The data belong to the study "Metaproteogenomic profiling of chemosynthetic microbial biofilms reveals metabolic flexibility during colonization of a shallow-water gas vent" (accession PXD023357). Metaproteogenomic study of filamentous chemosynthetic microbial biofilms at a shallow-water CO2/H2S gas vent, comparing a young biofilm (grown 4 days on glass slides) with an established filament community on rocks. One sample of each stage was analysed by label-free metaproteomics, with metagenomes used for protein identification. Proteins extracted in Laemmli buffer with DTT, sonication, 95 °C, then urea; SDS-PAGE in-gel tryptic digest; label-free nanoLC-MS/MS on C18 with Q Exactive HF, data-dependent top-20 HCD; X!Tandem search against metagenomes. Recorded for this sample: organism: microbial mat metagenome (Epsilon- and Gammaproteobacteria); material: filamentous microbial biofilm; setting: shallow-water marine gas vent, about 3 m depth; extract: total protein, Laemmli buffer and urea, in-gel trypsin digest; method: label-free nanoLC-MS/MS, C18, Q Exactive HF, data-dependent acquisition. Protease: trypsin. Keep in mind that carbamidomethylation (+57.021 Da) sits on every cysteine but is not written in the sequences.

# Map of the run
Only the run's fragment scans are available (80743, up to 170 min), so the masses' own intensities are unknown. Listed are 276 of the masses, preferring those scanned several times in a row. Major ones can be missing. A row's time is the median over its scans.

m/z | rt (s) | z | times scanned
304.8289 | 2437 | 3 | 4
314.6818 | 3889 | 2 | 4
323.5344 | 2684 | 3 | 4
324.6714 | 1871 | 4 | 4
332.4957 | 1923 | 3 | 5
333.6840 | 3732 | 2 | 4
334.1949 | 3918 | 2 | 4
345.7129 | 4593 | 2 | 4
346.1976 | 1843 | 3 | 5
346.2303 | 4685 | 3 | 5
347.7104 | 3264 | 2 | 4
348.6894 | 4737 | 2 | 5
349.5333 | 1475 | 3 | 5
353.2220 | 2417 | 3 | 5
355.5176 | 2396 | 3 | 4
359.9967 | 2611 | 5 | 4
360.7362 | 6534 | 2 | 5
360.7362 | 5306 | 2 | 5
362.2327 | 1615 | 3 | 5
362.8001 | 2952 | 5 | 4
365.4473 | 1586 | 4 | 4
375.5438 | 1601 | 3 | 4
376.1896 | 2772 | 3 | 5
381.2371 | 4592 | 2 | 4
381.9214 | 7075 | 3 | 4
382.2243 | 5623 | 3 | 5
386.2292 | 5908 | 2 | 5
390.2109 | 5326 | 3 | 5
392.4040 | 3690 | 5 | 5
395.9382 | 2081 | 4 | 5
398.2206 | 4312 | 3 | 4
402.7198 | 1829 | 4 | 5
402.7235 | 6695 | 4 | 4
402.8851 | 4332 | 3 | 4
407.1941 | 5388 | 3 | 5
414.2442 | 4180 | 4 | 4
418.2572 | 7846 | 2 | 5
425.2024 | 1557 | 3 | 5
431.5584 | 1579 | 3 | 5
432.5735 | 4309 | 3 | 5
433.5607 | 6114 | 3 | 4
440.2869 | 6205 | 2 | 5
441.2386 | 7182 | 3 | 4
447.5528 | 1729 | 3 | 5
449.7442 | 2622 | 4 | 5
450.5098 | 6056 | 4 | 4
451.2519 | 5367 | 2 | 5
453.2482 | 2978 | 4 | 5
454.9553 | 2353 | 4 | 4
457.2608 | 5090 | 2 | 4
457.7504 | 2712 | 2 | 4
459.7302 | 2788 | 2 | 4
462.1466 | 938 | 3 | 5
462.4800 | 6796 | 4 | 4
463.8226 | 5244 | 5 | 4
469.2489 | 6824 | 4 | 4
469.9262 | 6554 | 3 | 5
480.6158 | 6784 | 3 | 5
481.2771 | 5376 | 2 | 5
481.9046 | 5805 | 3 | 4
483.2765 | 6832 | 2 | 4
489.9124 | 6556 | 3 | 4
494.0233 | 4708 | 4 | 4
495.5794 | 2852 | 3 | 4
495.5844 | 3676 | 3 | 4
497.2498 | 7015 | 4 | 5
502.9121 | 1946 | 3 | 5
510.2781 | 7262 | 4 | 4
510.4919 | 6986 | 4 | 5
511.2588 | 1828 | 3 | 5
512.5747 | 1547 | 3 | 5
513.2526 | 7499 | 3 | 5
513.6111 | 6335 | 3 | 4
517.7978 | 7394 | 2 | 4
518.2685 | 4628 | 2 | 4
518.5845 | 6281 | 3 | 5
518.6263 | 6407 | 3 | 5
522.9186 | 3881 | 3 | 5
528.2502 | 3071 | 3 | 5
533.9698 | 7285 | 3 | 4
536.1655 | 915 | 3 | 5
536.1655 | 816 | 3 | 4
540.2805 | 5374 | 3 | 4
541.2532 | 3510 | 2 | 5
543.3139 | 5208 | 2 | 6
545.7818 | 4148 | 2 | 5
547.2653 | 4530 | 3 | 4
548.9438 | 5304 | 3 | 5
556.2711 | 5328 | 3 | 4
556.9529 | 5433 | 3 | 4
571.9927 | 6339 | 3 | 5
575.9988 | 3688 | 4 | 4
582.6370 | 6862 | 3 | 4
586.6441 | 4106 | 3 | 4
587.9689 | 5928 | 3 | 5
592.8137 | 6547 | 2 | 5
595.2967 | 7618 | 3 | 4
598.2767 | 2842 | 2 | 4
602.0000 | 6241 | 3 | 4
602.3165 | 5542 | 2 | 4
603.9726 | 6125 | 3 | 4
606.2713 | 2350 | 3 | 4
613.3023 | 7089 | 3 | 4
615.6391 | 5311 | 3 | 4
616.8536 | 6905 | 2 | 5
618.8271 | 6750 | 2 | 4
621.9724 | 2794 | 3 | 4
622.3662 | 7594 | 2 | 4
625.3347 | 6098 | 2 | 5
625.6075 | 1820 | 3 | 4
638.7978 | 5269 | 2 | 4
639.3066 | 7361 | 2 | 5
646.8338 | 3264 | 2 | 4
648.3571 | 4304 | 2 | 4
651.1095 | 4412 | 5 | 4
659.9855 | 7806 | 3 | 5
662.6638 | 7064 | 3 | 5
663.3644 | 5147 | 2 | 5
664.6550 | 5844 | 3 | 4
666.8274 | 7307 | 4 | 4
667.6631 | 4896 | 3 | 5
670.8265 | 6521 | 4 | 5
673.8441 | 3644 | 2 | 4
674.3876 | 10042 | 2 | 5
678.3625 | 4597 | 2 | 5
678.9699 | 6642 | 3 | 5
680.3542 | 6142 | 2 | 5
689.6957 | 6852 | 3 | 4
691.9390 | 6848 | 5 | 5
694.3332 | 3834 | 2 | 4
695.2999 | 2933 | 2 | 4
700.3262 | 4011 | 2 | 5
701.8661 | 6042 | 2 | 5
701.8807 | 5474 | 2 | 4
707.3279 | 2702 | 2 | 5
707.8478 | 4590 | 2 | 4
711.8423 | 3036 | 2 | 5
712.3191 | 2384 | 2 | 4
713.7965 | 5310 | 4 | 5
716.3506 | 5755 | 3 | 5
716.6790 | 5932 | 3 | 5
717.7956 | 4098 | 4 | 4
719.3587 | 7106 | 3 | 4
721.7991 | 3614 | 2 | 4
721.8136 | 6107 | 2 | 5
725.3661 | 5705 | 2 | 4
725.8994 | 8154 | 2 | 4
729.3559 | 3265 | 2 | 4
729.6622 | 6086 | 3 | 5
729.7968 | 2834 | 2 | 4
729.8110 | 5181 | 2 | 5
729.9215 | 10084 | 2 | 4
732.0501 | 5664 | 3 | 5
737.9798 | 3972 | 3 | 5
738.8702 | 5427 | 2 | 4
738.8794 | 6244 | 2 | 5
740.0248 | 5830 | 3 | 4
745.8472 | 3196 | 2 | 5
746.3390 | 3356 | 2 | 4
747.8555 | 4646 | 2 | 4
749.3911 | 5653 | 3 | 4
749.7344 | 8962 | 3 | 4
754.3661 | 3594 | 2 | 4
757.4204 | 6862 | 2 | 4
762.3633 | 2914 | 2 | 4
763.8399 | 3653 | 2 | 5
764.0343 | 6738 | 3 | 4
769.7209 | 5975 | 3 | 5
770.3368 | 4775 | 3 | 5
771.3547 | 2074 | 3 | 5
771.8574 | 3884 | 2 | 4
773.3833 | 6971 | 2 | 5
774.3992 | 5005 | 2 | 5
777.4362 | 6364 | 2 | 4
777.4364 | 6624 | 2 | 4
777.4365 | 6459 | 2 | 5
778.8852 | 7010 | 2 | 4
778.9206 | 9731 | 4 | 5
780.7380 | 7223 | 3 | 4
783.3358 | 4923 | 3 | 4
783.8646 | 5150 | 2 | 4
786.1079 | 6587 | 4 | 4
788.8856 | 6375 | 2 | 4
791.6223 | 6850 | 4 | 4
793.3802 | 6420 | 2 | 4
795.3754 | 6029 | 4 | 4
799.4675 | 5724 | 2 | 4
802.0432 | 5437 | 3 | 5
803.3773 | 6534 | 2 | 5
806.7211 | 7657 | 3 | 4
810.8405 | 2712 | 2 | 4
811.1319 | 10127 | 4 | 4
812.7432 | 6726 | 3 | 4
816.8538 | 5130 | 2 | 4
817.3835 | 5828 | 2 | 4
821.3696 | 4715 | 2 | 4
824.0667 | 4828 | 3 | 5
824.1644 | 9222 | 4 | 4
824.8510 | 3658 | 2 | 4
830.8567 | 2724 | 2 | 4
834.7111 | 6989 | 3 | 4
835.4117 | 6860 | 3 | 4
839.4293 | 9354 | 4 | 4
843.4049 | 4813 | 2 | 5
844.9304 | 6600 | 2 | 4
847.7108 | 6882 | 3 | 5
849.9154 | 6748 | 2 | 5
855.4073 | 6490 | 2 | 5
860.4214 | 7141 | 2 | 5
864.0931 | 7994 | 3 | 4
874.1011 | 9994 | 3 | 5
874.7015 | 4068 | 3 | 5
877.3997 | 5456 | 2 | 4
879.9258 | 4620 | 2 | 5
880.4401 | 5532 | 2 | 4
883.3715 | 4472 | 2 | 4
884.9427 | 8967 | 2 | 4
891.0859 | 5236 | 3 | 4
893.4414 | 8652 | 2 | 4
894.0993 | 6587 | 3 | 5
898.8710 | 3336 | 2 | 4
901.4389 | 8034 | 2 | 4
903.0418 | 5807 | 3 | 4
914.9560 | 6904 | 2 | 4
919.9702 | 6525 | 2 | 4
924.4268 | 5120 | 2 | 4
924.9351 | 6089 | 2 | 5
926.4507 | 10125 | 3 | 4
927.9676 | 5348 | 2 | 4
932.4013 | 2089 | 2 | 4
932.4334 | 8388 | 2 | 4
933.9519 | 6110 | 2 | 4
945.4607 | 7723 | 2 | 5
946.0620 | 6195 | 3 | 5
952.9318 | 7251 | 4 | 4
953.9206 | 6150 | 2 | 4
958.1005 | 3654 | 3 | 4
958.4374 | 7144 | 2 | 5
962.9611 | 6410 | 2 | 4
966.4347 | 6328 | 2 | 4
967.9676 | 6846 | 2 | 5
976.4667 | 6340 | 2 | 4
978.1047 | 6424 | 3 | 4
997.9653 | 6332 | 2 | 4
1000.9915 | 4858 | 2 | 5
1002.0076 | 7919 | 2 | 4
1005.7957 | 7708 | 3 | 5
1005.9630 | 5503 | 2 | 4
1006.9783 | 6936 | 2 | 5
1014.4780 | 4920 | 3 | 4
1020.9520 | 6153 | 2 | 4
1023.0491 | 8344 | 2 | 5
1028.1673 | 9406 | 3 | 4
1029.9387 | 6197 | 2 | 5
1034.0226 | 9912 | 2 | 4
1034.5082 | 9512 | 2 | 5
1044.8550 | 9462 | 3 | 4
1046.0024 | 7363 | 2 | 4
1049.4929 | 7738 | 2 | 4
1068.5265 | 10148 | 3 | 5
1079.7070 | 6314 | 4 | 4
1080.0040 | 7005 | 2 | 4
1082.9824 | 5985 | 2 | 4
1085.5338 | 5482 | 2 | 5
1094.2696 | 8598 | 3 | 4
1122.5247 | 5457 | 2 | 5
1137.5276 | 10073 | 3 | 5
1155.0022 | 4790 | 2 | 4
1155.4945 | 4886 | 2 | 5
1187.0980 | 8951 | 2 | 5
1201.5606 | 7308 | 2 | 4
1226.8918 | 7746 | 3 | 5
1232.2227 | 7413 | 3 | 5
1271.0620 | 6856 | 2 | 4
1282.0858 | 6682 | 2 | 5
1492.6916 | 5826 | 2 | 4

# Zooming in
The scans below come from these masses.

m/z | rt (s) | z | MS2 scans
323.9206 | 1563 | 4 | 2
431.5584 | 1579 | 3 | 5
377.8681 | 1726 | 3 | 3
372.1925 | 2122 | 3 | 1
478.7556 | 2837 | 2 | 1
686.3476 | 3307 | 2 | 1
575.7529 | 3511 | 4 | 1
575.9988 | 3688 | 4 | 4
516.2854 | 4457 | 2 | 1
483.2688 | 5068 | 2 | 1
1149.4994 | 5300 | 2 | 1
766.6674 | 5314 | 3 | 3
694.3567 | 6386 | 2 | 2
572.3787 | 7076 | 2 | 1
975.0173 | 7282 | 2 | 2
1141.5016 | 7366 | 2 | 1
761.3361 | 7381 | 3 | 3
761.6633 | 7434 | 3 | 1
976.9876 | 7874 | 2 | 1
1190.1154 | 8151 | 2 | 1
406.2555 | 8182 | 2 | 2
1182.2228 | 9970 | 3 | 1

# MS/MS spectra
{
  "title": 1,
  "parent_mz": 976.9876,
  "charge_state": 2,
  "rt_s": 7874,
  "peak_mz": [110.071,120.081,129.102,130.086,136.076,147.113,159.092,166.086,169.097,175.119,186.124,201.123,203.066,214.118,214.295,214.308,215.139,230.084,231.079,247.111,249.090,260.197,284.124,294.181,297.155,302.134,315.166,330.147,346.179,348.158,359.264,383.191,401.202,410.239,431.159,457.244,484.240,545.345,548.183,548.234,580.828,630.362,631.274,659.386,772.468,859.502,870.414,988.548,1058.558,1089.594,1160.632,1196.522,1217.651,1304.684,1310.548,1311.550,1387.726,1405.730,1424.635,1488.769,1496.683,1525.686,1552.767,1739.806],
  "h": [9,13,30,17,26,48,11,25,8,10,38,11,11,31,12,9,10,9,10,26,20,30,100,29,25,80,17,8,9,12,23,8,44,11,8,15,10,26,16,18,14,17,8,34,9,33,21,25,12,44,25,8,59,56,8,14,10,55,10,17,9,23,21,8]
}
Proposed sequence: DSVVM[Oxidation]TSGATESINWVIK, 99%
Assigned peaks:
129.102	y(1)-18
130.086	y(1)-17
147.113	y(1)
159.092	immonium W
201.123	int. SI
203.066	b(2)
231.079	int. M[Oxidation]T-18
247.111	int. VM[Oxidation]
249.090	int. M[Oxidation]T
260.197	y(2)
284.124	b(3)-18
297.155	int. SIN-18
302.134	b(3)
315.166	int. SIN
330.147	int. VM[Oxidation]T-18
346.179	int. VVM[Oxidation]
348.158	int. VM[Oxidation]T
359.264	y(3)
383.191	b(4)-18
401.202	b(4)
484.240	b(5)-64
545.345	y(4)
548.234	b(5)
631.274	b(6)-18
659.386	y(5)
772.468	y(6)
859.502	y(7)
988.548	y(8)
1089.594	y(9)
1160.632	y(10)
1217.651	y(11)
1304.684	y(12)
1387.726	y(13)-18
1405.730	y(13)
1488.769	y(14)-64
1552.767	y(14)

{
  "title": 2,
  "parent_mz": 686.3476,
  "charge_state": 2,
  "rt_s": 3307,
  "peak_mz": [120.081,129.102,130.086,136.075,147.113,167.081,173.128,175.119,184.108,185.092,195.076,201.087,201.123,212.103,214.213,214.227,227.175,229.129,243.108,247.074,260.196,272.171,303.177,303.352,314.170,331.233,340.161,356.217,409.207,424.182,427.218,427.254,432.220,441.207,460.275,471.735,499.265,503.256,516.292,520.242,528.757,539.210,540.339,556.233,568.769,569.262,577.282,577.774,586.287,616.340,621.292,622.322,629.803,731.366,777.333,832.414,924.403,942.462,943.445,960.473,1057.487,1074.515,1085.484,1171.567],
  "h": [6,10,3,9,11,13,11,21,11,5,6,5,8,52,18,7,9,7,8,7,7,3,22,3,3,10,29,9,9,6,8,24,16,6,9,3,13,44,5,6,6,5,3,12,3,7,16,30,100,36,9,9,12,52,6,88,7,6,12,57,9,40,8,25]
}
Proposed sequence: LSPNQTDIAEGAR, 99%
Assigned peaks:
167.081	int. SP-18
173.128	a(2)
175.119	y(1)
184.108	int. PN-28
185.092	int. SP
201.087	int. AE
201.123	b(2)
212.103	int. PN
229.129	y(2)-17
243.108	int. NQ
303.177	y(3)
314.170	int. IAE
340.161	int. PNQ
432.220	y(4)
441.207	int. PNQT
471.735	y(9)-18^2+
503.256	y(5)
528.757	y(10)-18^2+
556.233	int. PNQTD
577.282	y(11)-18^2+
577.774	y(11)-17^2+
586.287	y(11)^2+
616.340	y(6)
621.292	y(12)-17^2+
629.803	y(12)^2+
731.366	y(7)
832.414	y(8)
942.462	y(9)-18
943.445	y(9)-17
960.473	y(9)
1057.487	y(10)-17
1074.515	y(10)
1171.567	y(11)

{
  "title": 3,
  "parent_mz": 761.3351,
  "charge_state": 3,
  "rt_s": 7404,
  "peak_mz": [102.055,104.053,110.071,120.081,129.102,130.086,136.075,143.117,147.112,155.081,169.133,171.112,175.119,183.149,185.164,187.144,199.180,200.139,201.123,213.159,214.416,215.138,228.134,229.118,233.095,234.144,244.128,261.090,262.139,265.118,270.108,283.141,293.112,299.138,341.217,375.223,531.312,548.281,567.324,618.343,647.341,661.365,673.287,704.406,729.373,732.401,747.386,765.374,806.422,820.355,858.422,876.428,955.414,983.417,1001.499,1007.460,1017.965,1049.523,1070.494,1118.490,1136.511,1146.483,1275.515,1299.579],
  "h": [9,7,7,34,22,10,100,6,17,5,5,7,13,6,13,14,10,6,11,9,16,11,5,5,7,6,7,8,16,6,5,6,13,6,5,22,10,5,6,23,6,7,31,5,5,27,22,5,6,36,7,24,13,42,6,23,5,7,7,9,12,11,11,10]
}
Proposed sequence: TREGNDFYYEMEESGVLDK, 99%
Assigned peaks:
102.055	immonium E
104.053	immonium M
120.081	immonium F
129.102	y(1)-18
130.086	y(1)-17
136.075	immonium Y
147.112	y(1)
185.164	int. VL-28
201.123	int. LD-28
213.159	int. VL
229.118	int. LD
233.095	int. EM-28
244.128	y(2)-18
261.090	int. EM
262.139	y(2)
265.118	int. YE-28
293.112	int. YE
375.223	y(3)
531.312	y(5)
618.343	y(6)
673.287	b(6)
729.373	y(7)-18
747.386	y(7)
820.355	b(7)
858.422	y(8)-18
876.428	y(8)
983.417	b(8)
1007.460	y(9)
1118.490	y(10)-18
1136.511	y(10)
1146.483	b(9)
1275.515	b(10)
1299.579	y(11)

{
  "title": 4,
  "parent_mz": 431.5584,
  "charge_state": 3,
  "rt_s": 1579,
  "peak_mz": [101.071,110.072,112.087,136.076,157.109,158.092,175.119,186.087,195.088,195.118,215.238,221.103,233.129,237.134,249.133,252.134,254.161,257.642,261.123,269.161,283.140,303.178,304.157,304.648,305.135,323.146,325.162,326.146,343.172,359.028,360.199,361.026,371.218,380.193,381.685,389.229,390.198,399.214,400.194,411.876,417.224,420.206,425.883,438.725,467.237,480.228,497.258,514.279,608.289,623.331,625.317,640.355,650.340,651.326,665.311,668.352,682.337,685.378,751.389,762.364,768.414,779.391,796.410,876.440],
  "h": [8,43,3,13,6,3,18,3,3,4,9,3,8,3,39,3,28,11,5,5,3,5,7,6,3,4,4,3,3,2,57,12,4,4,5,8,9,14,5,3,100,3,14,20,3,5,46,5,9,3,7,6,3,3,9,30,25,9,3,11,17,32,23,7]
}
Proposed sequence: RPYPPGQHGQR, 99%
Assigned peaks:
101.071	immonium Q
110.072	immonium H
112.087	immonium R-17
136.076	immonium Y
157.109	y(1)-18
158.092	y(1)-17
175.119	y(1)
186.087	int. GQ
195.088	int. HG
233.129	int. PY-28
237.134	b(2)-17
249.133	y(4)^2+
252.134	int. PPG
254.161	b(2)
257.642	b(4)^2+
261.123	int. PY
283.140	int. PGQ
303.178	y(2)
304.648	y(5)-17^2+
323.146	int. GQH
343.172	y(3)-17
360.199	y(3)
380.193	int. PPGQ
381.685	y(7)-17^2+
389.229	a(3)
390.198	y(7)^2+
399.214	b(3)-18
400.194	b(3)-17
417.224	b(3)
425.883	p-17^3+
438.725	y(8)^2+
467.237	b(8)^2+
480.228	y(4)-17
497.258	y(4)
514.279	b(4)
608.289	y(5)-17
625.317	y(5)
640.355	a(6)
650.340	b(6)-18
651.326	b(6)-17
665.311	y(6)-17
668.352	b(6)
682.337	y(6)
762.364	y(7)-17
768.414	a(7)
779.391	y(7)
796.410	b(7)
876.440	y(8)

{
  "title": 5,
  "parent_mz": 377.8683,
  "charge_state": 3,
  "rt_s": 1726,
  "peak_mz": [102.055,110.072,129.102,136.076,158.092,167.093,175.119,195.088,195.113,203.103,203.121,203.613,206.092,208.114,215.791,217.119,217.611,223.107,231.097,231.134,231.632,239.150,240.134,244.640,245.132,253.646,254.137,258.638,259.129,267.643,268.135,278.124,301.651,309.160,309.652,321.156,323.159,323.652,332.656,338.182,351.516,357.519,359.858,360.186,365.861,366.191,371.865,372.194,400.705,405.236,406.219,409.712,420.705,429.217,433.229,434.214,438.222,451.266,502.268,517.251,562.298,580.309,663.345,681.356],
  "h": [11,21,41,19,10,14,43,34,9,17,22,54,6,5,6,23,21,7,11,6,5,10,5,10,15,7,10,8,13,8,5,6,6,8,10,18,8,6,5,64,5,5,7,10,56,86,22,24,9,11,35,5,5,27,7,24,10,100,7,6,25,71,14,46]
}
Proposed sequence: QKGHTELYR, 50% / QKGHTEIYR, 50%
Assigned peaks (best match):
102.055	immonium E
110.072	immonium H
136.076	immonium Y
158.092	y(1)-17
167.093	int. GH-28
175.119	y(1)
195.088	int. GH
203.103	int. TE-28
217.119	b(4)-18^2+
217.611	b(4)-17^2+
231.097	int. TE
239.150	b(2)-18
240.134	b(2)-17
267.643	b(5)-18^2+
268.135	b(5)-17^2+
321.156	y(2)-17
332.656	b(6)-17^2+
338.182	y(2)
371.865	p-18^3+
372.194	p-17^3+
400.705	y(6)-18^2+
409.712	y(6)^2+
429.217	y(7)-18^2+
433.229	b(4)-18
434.214	b(4)-17
438.222	y(7)^2+
451.266	y(3)
502.268	y(8)^2+
562.298	y(4)-18
580.309	y(4)
663.345	y(5)-18
681.356	y(5)

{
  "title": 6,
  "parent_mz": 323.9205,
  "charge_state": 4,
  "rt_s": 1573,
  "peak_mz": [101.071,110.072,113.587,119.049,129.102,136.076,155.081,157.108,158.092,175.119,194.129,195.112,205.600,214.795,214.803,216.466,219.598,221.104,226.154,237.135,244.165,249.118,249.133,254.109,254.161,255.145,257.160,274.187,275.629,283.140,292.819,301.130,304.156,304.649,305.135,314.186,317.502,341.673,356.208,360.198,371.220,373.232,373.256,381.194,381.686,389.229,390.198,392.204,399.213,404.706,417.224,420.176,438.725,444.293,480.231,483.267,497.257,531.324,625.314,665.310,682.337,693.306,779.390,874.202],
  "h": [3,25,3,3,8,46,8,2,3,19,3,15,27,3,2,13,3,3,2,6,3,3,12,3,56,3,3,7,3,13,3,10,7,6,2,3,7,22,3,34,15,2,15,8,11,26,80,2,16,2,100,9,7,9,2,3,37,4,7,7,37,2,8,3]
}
The same neutral mass as scan 4, in a different charge state and at about the same time. Recurring here: scan 4's y(3), y(4), y(4)^2+, y(5), y(6), y(7), y(7)^2+ and y(8)^2+.
Proposed sequence: RPYPPGQHGQR, 99%
Assigned peaks:
101.071	immonium Q
110.072	immonium H
136.076	immonium Y
155.081	int. PG
157.108	y(1)-18
158.092	y(1)-17
175.119	y(1)
195.112	int. PP
237.135	b(2)-17
249.133	y(4)^2+
254.161	b(2)
283.140	int. PGQ
292.819	y(8)^3+
304.649	y(5)-17^2+
341.673	y(6)^2+
360.198	y(3)
381.686	y(7)-17^2+
389.229	a(3)
390.198	y(7)^2+
399.213	b(3)-18
417.224	b(3)
438.725	y(8)^2+
480.231	y(4)-17
497.257	y(4)
625.314	y(5)
665.310	y(6)-17
682.337	y(6)
779.390	y(7)

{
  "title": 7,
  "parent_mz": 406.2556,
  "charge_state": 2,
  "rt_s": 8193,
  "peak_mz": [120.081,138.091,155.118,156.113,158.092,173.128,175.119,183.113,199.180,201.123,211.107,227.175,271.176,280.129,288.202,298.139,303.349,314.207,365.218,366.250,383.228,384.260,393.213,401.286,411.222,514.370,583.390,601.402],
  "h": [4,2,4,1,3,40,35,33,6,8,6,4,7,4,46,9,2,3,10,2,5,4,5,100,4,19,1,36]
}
Proposed sequence: [Gln->pyro-Glu]-QVSLLLR, 90%
Assigned peaks:
158.092	y(1)-17
173.128	int. SL-28
175.119	y(1)
183.113	a(2)
199.180	int. LL-28
201.123	int. SL
211.107	b(2)
227.175	int. LL
271.176	y(2)-17
280.129	b(3)-18
288.202	y(2)
298.139	b(3)
314.207	int. SLL
383.228	a(4)
384.260	y(3)-17
393.213	b(4)-18
401.286	y(3)
411.222	b(4)
514.370	y(4)
583.390	y(5)-18
601.402	y(5)

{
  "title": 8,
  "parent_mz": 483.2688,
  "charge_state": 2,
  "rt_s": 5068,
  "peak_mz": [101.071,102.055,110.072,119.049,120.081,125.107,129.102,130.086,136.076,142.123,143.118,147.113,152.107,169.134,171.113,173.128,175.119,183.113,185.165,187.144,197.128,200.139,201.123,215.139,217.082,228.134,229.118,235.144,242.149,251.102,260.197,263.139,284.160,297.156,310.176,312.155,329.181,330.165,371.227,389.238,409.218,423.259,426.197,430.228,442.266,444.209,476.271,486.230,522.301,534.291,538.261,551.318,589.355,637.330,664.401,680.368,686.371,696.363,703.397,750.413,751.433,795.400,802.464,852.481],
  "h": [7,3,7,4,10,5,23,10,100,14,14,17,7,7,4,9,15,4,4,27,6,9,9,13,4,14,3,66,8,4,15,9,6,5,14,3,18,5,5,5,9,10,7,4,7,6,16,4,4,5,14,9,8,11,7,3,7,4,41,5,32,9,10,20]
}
Proposed sequence: YVNLSELK, 99%
Assigned peaks:
102.055	immonium E
129.102	y(1)-18
130.086	y(1)-17
136.076	immonium Y
147.113	y(1)
173.128	int. LS-28
183.113	int. LS-18
200.139	int. NL-28
201.123	int. LS
217.082	int. SE
228.134	int. NL
235.144	a(2)
260.197	y(2)
263.139	b(2)
312.155	int. LSE-18
330.165	int. LSE
371.227	y(3)-18
389.238	y(3)
444.209	int. NLSE
476.271	y(4)
589.355	y(5)
686.371	y(6)-17
703.397	y(6)
802.464	y(7)

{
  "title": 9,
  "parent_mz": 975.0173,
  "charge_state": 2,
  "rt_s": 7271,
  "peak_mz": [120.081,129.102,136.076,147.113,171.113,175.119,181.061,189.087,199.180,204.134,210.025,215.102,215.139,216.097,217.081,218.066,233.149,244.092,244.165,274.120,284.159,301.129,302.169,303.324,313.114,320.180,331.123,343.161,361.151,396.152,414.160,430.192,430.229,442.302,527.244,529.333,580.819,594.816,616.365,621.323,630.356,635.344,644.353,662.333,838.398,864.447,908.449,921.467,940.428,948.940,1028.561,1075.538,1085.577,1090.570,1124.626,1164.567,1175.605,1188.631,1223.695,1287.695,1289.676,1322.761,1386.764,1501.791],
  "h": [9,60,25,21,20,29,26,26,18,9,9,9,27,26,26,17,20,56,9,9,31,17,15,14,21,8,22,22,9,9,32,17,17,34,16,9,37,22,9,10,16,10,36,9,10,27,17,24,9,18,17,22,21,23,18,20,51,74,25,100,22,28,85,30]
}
Proposed sequence: unassigned

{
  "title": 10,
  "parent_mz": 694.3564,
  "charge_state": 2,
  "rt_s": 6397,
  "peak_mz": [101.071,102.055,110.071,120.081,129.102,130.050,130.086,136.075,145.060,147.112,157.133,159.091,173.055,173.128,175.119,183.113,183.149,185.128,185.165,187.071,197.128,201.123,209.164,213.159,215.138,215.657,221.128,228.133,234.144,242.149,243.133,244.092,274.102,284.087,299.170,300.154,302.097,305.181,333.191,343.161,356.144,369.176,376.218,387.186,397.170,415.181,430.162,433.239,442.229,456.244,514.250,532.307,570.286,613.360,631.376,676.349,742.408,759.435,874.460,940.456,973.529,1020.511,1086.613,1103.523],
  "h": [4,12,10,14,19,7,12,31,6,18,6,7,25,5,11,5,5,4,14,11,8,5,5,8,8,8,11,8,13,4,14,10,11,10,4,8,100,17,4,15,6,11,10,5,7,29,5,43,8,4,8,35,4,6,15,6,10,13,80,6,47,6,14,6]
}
Proposed sequence: DGELVDQVVGAASK, 99%
Assigned peaks:
101.071	immonium Q
102.055	immonium E
129.102	y(1)-18
130.086	y(1)-17
145.060	a(2)
147.112	y(1)
173.055	b(2)
185.165	int. LV-28
187.071	int. GE
213.159	int. LV
215.138	int. EL-28
228.133	int. QV
234.144	y(2)
243.133	int. EL
244.092	int. DQ
274.102	a(3)
284.087	b(3)-18
299.170	int. VGAA
300.154	int. GEL
302.097	b(3)
305.181	y(3)
343.161	int. VDQ
376.218	y(4)
387.186	a(4)
397.170	b(4)-18
415.181	b(4)
433.239	y(5)
442.229	int. VDQV
456.244	int. LVDQ
514.250	b(5)
532.307	y(6)
613.360	y(7)-18
631.376	y(7)
742.408	y(8)-17
759.435	y(8)
874.460	y(9)
973.529	y(10)
1086.613	y(11)

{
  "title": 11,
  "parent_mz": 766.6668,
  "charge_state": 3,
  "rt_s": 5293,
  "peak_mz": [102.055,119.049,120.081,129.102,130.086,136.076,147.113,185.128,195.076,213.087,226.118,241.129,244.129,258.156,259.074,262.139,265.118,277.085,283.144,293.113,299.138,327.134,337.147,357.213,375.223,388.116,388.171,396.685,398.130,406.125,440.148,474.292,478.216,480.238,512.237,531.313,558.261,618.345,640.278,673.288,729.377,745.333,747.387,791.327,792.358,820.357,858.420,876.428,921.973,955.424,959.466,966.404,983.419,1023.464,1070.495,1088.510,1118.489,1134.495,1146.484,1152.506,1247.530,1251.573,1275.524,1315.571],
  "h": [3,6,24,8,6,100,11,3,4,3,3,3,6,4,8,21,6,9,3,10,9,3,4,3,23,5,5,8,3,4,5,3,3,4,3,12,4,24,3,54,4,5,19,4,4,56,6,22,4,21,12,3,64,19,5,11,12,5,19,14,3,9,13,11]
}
Against scan 3, this peptide measures about 16.00 Da heavier. Shared peaks include that scan's b(10), y(1), y(2), y(3), y(5), y(6), y(7) and y(8). Shifted by that mass: that scan's y(9) to 1023.464, y(10) to 1152.506, y(11) to 1315.571.
Proposed sequence: TREGNDFYYEM[Oxidation]EESGVLDK, 99%
Assigned peaks:
102.055	immonium E
120.081	immonium F
129.102	y(1)-18
130.086	y(1)-17
136.076	immonium Y
147.113	y(1)
241.129	b(2)-17
244.129	y(2)-18
258.156	b(2)
259.074	int. EM[Oxidation]-18
262.139	y(2)
265.118	int. YE-28
277.085	int. EM[Oxidation]
293.113	int. YE
299.138	int. YY-28
327.134	int. YY
337.147	b(6)^2+
357.213	y(3)-18
375.223	y(3)
388.116	int. EM[Oxidation]E-18
406.125	int. EM[Oxidation]E
440.148	int. YEM[Oxidation]
474.292	y(4)
480.238	y(9)-64^2+
512.237	y(9)^2+
531.313	y(5)
558.261	b(5)
618.345	y(6)
673.288	b(6)
729.377	y(7)-18
745.333	p-64^3+
747.387	y(7)
792.358	a(7)
820.357	b(7)
858.420	y(8)-18
876.428	y(8)
955.424	a(8)
959.466	y(9)-64
983.419	b(8)
1023.464	y(9)
1088.510	y(10)-64
1118.489	a(9)
1134.495	y(10)-18
1146.484	b(9)
1152.506	y(10)
1247.530	a(10)
1251.573	y(11)-64
1275.524	b(10)
1315.571	y(11)

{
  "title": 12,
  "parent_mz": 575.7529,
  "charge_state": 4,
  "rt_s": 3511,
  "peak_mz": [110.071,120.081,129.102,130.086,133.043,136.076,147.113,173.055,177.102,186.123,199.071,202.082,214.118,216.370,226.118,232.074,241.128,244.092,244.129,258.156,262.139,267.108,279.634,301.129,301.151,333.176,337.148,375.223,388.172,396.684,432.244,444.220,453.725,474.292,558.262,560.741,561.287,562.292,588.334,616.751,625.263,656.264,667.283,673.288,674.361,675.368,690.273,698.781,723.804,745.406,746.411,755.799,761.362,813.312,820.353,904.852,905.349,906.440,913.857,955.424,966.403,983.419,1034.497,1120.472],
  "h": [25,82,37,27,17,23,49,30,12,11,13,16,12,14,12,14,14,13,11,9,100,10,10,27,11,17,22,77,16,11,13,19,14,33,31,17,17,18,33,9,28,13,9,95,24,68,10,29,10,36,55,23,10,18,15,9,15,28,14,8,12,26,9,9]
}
Proposed sequence: TREGNDFYYEM[Oxidation]EESGVLDK selected as M+2, 99%
Assigned peaks:
120.081	immonium F
129.102	y(1)-18
130.086	y(1)-17
136.076	immonium Y
147.113	y(1)
241.128	b(2)-17
244.129	y(2)-18
258.156	b(2)
262.139	y(2)
279.634	b(5)^2+
337.148	b(6)^2+
375.223	y(3)
444.220	b(4)
474.292	y(4)
558.262	b(5)
656.264	b(6)-17
673.288	b(6)
820.353	b(7)
955.424	a(8)
983.419	b(8)

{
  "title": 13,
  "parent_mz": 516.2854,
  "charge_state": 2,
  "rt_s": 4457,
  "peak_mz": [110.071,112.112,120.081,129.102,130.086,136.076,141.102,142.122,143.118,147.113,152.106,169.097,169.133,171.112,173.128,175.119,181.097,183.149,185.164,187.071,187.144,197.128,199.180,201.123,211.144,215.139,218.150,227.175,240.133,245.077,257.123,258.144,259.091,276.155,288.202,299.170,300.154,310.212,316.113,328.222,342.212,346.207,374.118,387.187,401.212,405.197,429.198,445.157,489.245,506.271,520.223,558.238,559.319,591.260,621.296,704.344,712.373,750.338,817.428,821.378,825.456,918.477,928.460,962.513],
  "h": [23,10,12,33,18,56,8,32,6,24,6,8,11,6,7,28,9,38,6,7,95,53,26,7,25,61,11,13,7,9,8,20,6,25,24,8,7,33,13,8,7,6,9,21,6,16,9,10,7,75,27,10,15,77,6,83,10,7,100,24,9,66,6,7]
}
Proposed sequence: ITLLADEEK, 99%
Assigned peaks:
129.102	y(1)-18
130.086	y(1)-17
147.113	y(1)
187.071	int. AD
187.144	a(2)
197.128	b(2)-18
199.180	int. LL-28
215.139	b(2)
227.175	int. LL
245.077	int. DE
258.144	y(2)-18
259.091	int. EE
276.155	y(2)
300.154	int. LAD
310.212	b(3)-18
316.113	int. ADE
328.222	b(3)
374.118	int. DEE
387.187	y(3)-18
405.197	y(3)
429.198	int. LADE
445.157	int. ADEE
520.223	y(4)
591.260	y(5)
704.344	y(6)
817.428	y(7)
918.477	y(8)

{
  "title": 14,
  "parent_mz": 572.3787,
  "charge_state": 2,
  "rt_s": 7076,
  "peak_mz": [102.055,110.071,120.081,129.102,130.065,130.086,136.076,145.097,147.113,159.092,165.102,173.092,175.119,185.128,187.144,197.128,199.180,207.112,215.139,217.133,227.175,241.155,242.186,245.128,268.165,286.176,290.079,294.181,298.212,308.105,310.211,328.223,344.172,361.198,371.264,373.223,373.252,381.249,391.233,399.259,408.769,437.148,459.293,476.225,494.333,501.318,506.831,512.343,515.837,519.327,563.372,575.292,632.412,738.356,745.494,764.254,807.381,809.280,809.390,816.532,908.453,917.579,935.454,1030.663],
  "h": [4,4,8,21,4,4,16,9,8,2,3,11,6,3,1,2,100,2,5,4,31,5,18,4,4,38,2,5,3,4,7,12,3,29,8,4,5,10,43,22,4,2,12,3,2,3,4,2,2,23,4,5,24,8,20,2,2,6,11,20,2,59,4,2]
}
Proposed sequence: LITAIIKPFK, 99%
Assigned peaks:
120.081	immonium F
129.102	y(1)-18
130.086	y(1)-17
145.097	int. TA-28
147.113	y(1)
173.092	int. TA
185.128	int. AI
187.144	int. IT-28
197.128	int. IT-18
199.180	a(2)
215.139	int. IT
217.133	int. PF-28
227.175	b(2)
242.186	int. IK
245.128	int. PF
268.165	int. ITA-18
286.176	int. ITA
294.181	y(2)
298.212	int. AII
310.211	b(3)-18
328.223	b(3)
371.264	a(4)
373.223	y(3)-18
373.252	y(6)^2+
381.249	b(4)-18
391.233	y(3)
399.259	b(4)
408.769	y(7)^2+
459.293	y(8)^2+
494.333	b(5)-18
501.318	y(4)-18
506.831	y(9)-18^2+
512.343	b(5)
515.837	y(9)^2+
519.327	y(4)
563.372	p-18^2+
632.412	y(5)
745.494	y(6)
816.532	y(7)
917.579	y(8)
1030.663	y(9)

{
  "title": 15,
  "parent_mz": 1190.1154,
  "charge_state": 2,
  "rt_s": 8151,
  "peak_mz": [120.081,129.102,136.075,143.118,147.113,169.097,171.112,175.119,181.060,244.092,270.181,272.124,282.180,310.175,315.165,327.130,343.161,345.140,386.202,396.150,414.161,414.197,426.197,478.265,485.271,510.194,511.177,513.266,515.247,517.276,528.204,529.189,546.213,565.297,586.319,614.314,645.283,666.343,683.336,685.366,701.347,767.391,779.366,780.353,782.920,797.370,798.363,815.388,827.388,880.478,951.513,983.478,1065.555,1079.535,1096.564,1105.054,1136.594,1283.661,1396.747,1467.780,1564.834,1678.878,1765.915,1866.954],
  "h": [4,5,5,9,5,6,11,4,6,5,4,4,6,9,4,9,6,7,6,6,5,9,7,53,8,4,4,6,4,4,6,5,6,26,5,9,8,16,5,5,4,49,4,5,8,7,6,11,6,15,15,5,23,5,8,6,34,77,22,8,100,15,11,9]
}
Proposed sequence: GIVN[Deamidated]GATSNPAIFANAITTSPAYK, 95%
Assigned peaks:
120.081	immonium F
129.102	y(1)-18
136.075	immonium Y
143.118	a(2)
147.113	y(1)
169.097	int. PA
171.112	b(2)
244.092	int. N[Deamidated]GA
270.181	b(3)
272.124	int. VN[Deamidated]G
282.180	int. PAI
310.175	y(2)
343.161	int. VN[Deamidated]GA
345.140	int. N[Deamidated]GAT
478.265	y(4)
485.271	a(6)
513.266	b(6)
565.297	y(5)
586.319	a(7)
614.314	b(7)
666.343	y(6)
683.336	b(8)-18
701.347	b(8)
767.391	y(7)
782.920	y(15)^2+
797.370	b(9)-18
798.363	b(9)-17
815.388	b(9)
880.478	y(8)
951.513	y(9)
983.478	b(11)
1065.555	y(10)
1079.535	b(12)-17
1096.564	b(12)
1105.054	y(22)^2+
1136.594	y(11)
1283.661	y(12)
1396.747	y(13)
1467.780	y(14)
1564.834	y(15)
1678.878	y(16)
1765.915	y(17)
1866.954	y(18)

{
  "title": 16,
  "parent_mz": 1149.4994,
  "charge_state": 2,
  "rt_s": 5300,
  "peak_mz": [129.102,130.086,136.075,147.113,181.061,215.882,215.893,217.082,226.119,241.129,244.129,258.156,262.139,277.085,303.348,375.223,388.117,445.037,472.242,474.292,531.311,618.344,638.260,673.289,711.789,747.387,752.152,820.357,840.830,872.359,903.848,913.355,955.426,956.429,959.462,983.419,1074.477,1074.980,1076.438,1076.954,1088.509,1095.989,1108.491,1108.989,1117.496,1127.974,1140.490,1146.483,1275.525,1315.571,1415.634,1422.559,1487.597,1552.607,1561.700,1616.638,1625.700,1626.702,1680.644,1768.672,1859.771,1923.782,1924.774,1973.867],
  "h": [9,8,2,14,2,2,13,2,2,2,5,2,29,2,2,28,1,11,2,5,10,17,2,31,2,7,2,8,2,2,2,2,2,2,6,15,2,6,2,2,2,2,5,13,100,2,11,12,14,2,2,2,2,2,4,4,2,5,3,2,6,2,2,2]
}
Same neutral mass as scan 11, in a different charge state and at about the same time. The peaks in common include scan 11's y(1), y(2), y(3), y(4), y(5), y(6), y(7) and y(11).
Proposed sequence: TREGNDFYYEM[Oxidation]EESGVLDK, 99%
Assigned peaks:
129.102	y(1)-18
130.086	y(1)-17
136.075	immonium Y
147.113	y(1)
217.082	int. ES
241.129	b(2)-17
244.129	y(2)-18
258.156	b(2)
262.139	y(2)
277.085	int. EM[Oxidation]
375.223	y(3)
474.292	y(4)
531.311	y(5)
618.344	y(6)
638.260	b(10)^2+
673.289	b(6)
711.789	b(11)^2+
747.387	y(7)
820.357	b(7)
840.830	b(13)^2+
903.848	b(15)-18^2+
955.426	a(8)
956.429	a(8) M+1
959.462	y(9)-64
983.419	b(8)
1076.438	b(18)^2+
1088.509	y(10)-64
1117.496	p-64^2+
1140.490	p-18^2+
1146.483	b(9)
1275.525	b(10)
1315.571	y(11)
1422.559	b(11)
1487.597	b(12)-64
1561.700	y(13)-64
1616.638	b(13)-64
1625.700	y(13)
1680.644	b(13)
1859.771	b(16)-64
1923.782	b(16)
1924.774	b(16) M+1

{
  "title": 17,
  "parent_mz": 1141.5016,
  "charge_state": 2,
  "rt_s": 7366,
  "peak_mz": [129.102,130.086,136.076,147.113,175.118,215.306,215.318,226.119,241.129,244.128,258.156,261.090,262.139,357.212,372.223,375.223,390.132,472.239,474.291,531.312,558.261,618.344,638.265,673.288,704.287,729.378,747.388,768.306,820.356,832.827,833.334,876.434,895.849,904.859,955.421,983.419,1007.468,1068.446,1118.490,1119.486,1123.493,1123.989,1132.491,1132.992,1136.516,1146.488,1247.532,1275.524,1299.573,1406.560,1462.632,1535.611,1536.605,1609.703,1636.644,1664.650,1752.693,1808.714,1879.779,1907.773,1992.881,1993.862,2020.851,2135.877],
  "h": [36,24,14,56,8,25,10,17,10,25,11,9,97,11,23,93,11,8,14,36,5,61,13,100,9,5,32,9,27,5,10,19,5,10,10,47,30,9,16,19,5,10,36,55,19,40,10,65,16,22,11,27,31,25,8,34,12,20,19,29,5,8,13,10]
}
Same neutral mass as scan 3, in a different charge state. Recurring here: that scan's y(3), y(5), y(6), y(7), y(8), y(9), y(10) and y(11).
Proposed sequence: TREGNDFYYEMEESGVLDK, 99%
Assigned peaks:
129.102	y(1)-18
130.086	y(1)-17
136.076	immonium Y
147.113	y(1)
241.129	b(2)-17
244.128	y(2)-18
258.156	b(2)
261.090	int. EM
262.139	y(2)
357.212	y(3)-18
375.223	y(3)
390.132	int. EME
474.291	y(4)
531.312	y(5)
558.261	b(5)
618.344	y(6)
638.265	b(10)^2+
673.288	b(6)
729.378	y(7)-18
747.388	y(7)
768.306	b(12)^2+
820.356	b(7)
832.827	b(13)^2+
876.434	y(8)
895.849	b(15)-18^2+
904.859	b(15)^2+
955.421	a(8)
983.419	b(8)
1007.468	y(9)
1068.446	b(18)^2+
1118.490	a(9)
1119.486	y(10)-17
1132.491	p-18^2+
1132.992	p-17^2+
1136.516	y(10)
1146.488	b(9)
1247.532	a(10)
1275.524	b(10)
1299.573	y(11)
1406.560	b(11)
1462.632	y(12)
1535.611	b(12)
1536.605	b(12) M+1
1609.703	y(13)
1636.644	a(13)
1664.650	b(13)
1808.714	b(15)
1879.779	a(16)
1907.773	b(16)
2020.851	b(17)
2135.877	b(18)

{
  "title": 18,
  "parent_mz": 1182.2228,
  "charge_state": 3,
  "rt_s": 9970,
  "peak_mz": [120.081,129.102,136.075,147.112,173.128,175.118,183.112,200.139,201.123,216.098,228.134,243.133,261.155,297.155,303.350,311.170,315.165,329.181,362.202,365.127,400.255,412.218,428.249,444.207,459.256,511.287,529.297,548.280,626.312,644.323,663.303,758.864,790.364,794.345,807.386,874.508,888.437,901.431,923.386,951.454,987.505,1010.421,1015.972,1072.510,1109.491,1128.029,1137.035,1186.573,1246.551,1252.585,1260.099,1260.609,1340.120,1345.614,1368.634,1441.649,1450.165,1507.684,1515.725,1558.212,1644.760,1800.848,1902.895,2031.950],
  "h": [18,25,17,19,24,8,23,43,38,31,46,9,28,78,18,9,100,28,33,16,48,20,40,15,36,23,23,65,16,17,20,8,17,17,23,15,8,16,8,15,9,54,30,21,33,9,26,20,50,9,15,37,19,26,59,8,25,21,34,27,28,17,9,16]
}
Proposed sequence: VSNLTDYGCFVEIEDGVEGLVHVSEMDWTNK selected as M+2, 85% / VSN[Deamidated]LTDYGCFVEIEDGVEGLVHVSEMDWTNK selected as M+1, 5%
Assigned peaks (best match):
120.081	immonium F
129.102	y(1)-18
136.075	immonium Y
147.112	y(1)
261.155	y(2)
297.155	int. SNL-18
311.170	int. NLT-18
315.165	int. SNL
329.181	int. NLT
362.202	y(3)
365.127	int. GCF
444.207	int. NLTD
548.280	y(4)
663.303	y(5)
794.345	y(6)
923.386	y(7)
1010.421	b(9)
1109.491	y(9)
1246.551	y(10)
1345.614	y(11)
1515.725	y(13)
1644.760	y(14)
1800.848	y(16)

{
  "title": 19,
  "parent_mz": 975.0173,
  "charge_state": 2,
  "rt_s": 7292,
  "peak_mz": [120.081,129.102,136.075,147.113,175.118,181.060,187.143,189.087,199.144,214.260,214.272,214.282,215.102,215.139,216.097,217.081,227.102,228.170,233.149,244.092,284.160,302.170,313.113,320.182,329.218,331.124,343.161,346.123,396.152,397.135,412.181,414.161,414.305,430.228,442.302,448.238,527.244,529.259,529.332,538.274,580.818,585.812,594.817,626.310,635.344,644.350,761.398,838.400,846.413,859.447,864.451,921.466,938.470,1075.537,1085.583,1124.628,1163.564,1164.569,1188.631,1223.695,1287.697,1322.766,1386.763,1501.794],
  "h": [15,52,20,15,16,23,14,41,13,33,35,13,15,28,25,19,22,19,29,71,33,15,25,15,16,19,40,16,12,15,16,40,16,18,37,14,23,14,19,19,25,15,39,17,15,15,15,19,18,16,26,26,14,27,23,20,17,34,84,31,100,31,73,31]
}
Proposed sequence: no peptide assigned

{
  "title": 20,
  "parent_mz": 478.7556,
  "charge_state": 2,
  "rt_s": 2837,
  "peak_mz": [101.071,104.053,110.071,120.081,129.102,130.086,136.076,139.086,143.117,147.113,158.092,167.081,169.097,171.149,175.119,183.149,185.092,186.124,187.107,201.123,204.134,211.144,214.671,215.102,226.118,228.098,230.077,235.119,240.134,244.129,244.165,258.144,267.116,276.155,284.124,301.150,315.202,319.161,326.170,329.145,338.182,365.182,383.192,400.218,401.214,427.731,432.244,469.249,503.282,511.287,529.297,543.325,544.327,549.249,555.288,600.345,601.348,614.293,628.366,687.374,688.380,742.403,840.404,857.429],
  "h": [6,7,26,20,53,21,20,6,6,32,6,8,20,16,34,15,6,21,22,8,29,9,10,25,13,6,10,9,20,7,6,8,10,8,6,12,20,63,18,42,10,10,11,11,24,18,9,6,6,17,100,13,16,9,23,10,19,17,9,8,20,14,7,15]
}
Proposed sequence: VDNVPGVEK, 99%
Assigned peaks:
129.102	y(1)-18
130.086	y(1)-17
147.113	y(1)
187.107	a(2)
215.102	b(2)
258.144	y(2)-18
276.155	y(2)
301.150	a(3)
329.145	b(3)
383.192	int. PGVE
432.244	y(4)
511.287	y(5)-18
529.297	y(5)
628.366	y(6)
742.403	y(7)
840.404	y(8)-17
857.429	y(8)

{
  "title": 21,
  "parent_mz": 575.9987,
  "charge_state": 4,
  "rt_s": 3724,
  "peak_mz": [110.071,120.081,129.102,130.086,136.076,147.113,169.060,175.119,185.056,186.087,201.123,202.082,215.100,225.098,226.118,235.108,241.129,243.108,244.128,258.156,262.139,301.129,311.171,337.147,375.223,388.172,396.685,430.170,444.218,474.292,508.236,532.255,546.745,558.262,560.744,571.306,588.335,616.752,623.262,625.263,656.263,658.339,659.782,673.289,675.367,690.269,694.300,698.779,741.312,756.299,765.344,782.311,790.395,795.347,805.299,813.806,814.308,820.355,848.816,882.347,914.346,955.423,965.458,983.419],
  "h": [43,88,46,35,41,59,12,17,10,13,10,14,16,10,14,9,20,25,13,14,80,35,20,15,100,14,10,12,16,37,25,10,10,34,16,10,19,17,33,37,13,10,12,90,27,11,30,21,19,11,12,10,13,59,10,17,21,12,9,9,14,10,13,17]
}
Proposed sequence: TREGNDFYYEM[Oxidation]EESGVLDK selected as M+3, 90%
Assigned peaks:
120.081	immonium F
129.102	y(1)-18
130.086	y(1)-17
136.076	immonium Y
147.113	y(1)
241.129	b(2)-17
244.128	y(2)-18
258.156	b(2)
262.139	y(2)
337.147	b(6)^2+
375.223	y(3)
444.218	b(4)
474.292	y(4)
558.262	b(5)
656.263	b(6)-17
673.289	b(6)
820.355	b(7)
955.423	a(8)
983.419	b(8)

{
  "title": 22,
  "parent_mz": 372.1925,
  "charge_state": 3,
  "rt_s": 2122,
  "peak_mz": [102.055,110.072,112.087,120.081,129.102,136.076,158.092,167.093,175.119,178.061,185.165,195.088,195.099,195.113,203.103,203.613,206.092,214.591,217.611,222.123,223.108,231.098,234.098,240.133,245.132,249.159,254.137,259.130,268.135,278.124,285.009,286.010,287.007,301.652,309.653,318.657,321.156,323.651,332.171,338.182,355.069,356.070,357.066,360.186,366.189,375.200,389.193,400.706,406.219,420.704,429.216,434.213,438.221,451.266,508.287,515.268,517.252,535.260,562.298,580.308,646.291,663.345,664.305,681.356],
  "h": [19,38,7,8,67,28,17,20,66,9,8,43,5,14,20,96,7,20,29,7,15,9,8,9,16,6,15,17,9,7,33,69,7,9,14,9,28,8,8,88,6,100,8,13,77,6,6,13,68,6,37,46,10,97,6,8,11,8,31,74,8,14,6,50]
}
Proposed sequence: [Gln->pyro-Glu]-QKGHTELYR, 50% / [Gln->pyro-Glu]-QKGHTEIYR, 50%
Assigned peaks (best match):
102.055	immonium E
110.072	immonium H
112.087	immonium R-17
136.076	immonium Y
158.092	y(1)-17
167.093	int. GH-28
175.119	y(1)
195.088	int. GH
203.103	int. TE-28
217.611	b(4)^2+
222.123	b(2)-18
223.108	b(2)-17
231.098	int. TE
240.133	b(2)
259.130	b(5)-18^2+
268.135	b(5)^2+
321.156	y(2)-17
323.651	b(6)-18^2+
338.182	y(2)
366.189	p-18^3+
400.706	y(6)-18^2+
406.219	a(4)
429.216	y(7)-18^2+
434.213	b(4)
438.221	y(7)^2+
451.266	y(3)
517.252	b(5)-18
535.260	b(5)
562.298	y(4)-18
580.308	y(4)
646.291	b(6)-18
663.345	y(5)-18
664.305	b(6)
681.356	y(5)

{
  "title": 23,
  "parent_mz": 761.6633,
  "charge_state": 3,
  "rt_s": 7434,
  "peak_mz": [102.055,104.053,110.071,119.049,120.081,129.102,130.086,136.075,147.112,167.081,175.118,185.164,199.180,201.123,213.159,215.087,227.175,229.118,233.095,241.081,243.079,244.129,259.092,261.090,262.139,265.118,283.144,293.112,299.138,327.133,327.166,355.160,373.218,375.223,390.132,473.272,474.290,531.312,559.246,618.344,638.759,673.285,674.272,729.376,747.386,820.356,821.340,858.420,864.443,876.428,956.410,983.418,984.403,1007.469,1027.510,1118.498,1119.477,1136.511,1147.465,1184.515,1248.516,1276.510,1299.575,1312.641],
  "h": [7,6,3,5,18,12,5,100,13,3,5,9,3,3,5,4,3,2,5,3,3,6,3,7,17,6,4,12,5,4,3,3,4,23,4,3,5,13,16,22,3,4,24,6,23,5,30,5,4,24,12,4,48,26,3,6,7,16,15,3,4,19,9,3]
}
Relative to scan 17, this peptide measures about 0.98 Da heavier. Recurring here: that scan's y(4), y(5), y(6), y(7), y(8), y(9), y(10) and y(11). Shifted by that mass: that scan's b(5) to 559.246, b(6) to 674.272, b(7) to 821.340, b(8) to 984.403, b(9) to 1147.465.
Proposed sequence: TREGN[Deamidated]DFYYEMEESGVLDK, 95%
Assigned peaks:
102.055	immonium E
104.053	immonium M
120.081	immonium F
129.102	y(1)-18
130.086	y(1)-17
136.075	immonium Y
147.112	y(1)
185.164	int. VL-28
201.123	int. LD-28
213.159	int. VL
229.118	int. LD
233.095	int. EM-28
241.081	int. EE-18
243.079	int. EM-18
244.129	y(2)-18
259.092	int. EE
261.090	int. EM
262.139	y(2)
265.118	int. YE-28
293.112	int. YE
299.138	int. YY-28
327.133	int. YY
375.223	y(3)
390.132	int. EME
474.290	y(4)
531.312	y(5)
559.246	b(5)
618.344	y(6)
638.759	b(10)^2+
674.272	b(6)
729.376	y(7)-18
747.386	y(7)
821.340	b(7)
858.420	y(8)-18
876.428	y(8)
956.410	a(8)
984.403	b(8)
1007.469	y(9)
1118.498	y(10)-18
1119.477	y(10)-17
1136.511	y(10)
1147.465	b(9)
1248.516	a(10)
1276.510	b(10)
1299.575	y(11)

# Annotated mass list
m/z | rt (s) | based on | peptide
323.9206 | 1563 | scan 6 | RPYPPGQHGQR
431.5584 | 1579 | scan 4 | RPYPPGQHGQR
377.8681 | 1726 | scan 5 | QKGHTELYR (I or L uncertain)
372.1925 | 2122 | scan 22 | [Gln->pyro-Glu]-QKGHTELYR (I or L uncertain)
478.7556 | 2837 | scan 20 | VDNVPGVEK
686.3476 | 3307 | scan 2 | LSPNQTDIAEGAR
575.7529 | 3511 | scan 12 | TREGNDFYYEM[Oxidation]EESGVLDK selected as M+2
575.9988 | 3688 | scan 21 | TREGNDFYYEM[Oxidation]EESGVLDK selected as M+3
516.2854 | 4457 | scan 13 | ITLLADEEK
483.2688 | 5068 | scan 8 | YVNLSELK
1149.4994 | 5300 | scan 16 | TREGNDFYYEM[Oxidation]EESGVLDK
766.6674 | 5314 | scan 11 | TREGNDFYYEM[Oxidation]EESGVLDK
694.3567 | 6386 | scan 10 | DGELVDQVVGAASK
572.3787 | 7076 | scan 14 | LITAIIKPFK
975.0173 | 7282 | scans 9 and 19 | unknown
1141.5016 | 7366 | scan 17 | TREGNDFYYEMEESGVLDK
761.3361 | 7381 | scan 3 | TREGNDFYYEMEESGVLDK
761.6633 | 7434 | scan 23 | TREGN[Deamidated]DFYYEMEESGVLDK
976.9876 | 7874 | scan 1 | DSVVM[Oxidation]TSGATESINWVIK
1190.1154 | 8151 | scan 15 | GIVN[Deamidated]GATSNPAIFANAITTSPAYK
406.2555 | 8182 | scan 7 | [Gln->pyro-Glu]-QVSLLLR
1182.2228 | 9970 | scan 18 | VSNLTDYGCFVEIEDGVEGLVHVSEMDWTNK selected as M+2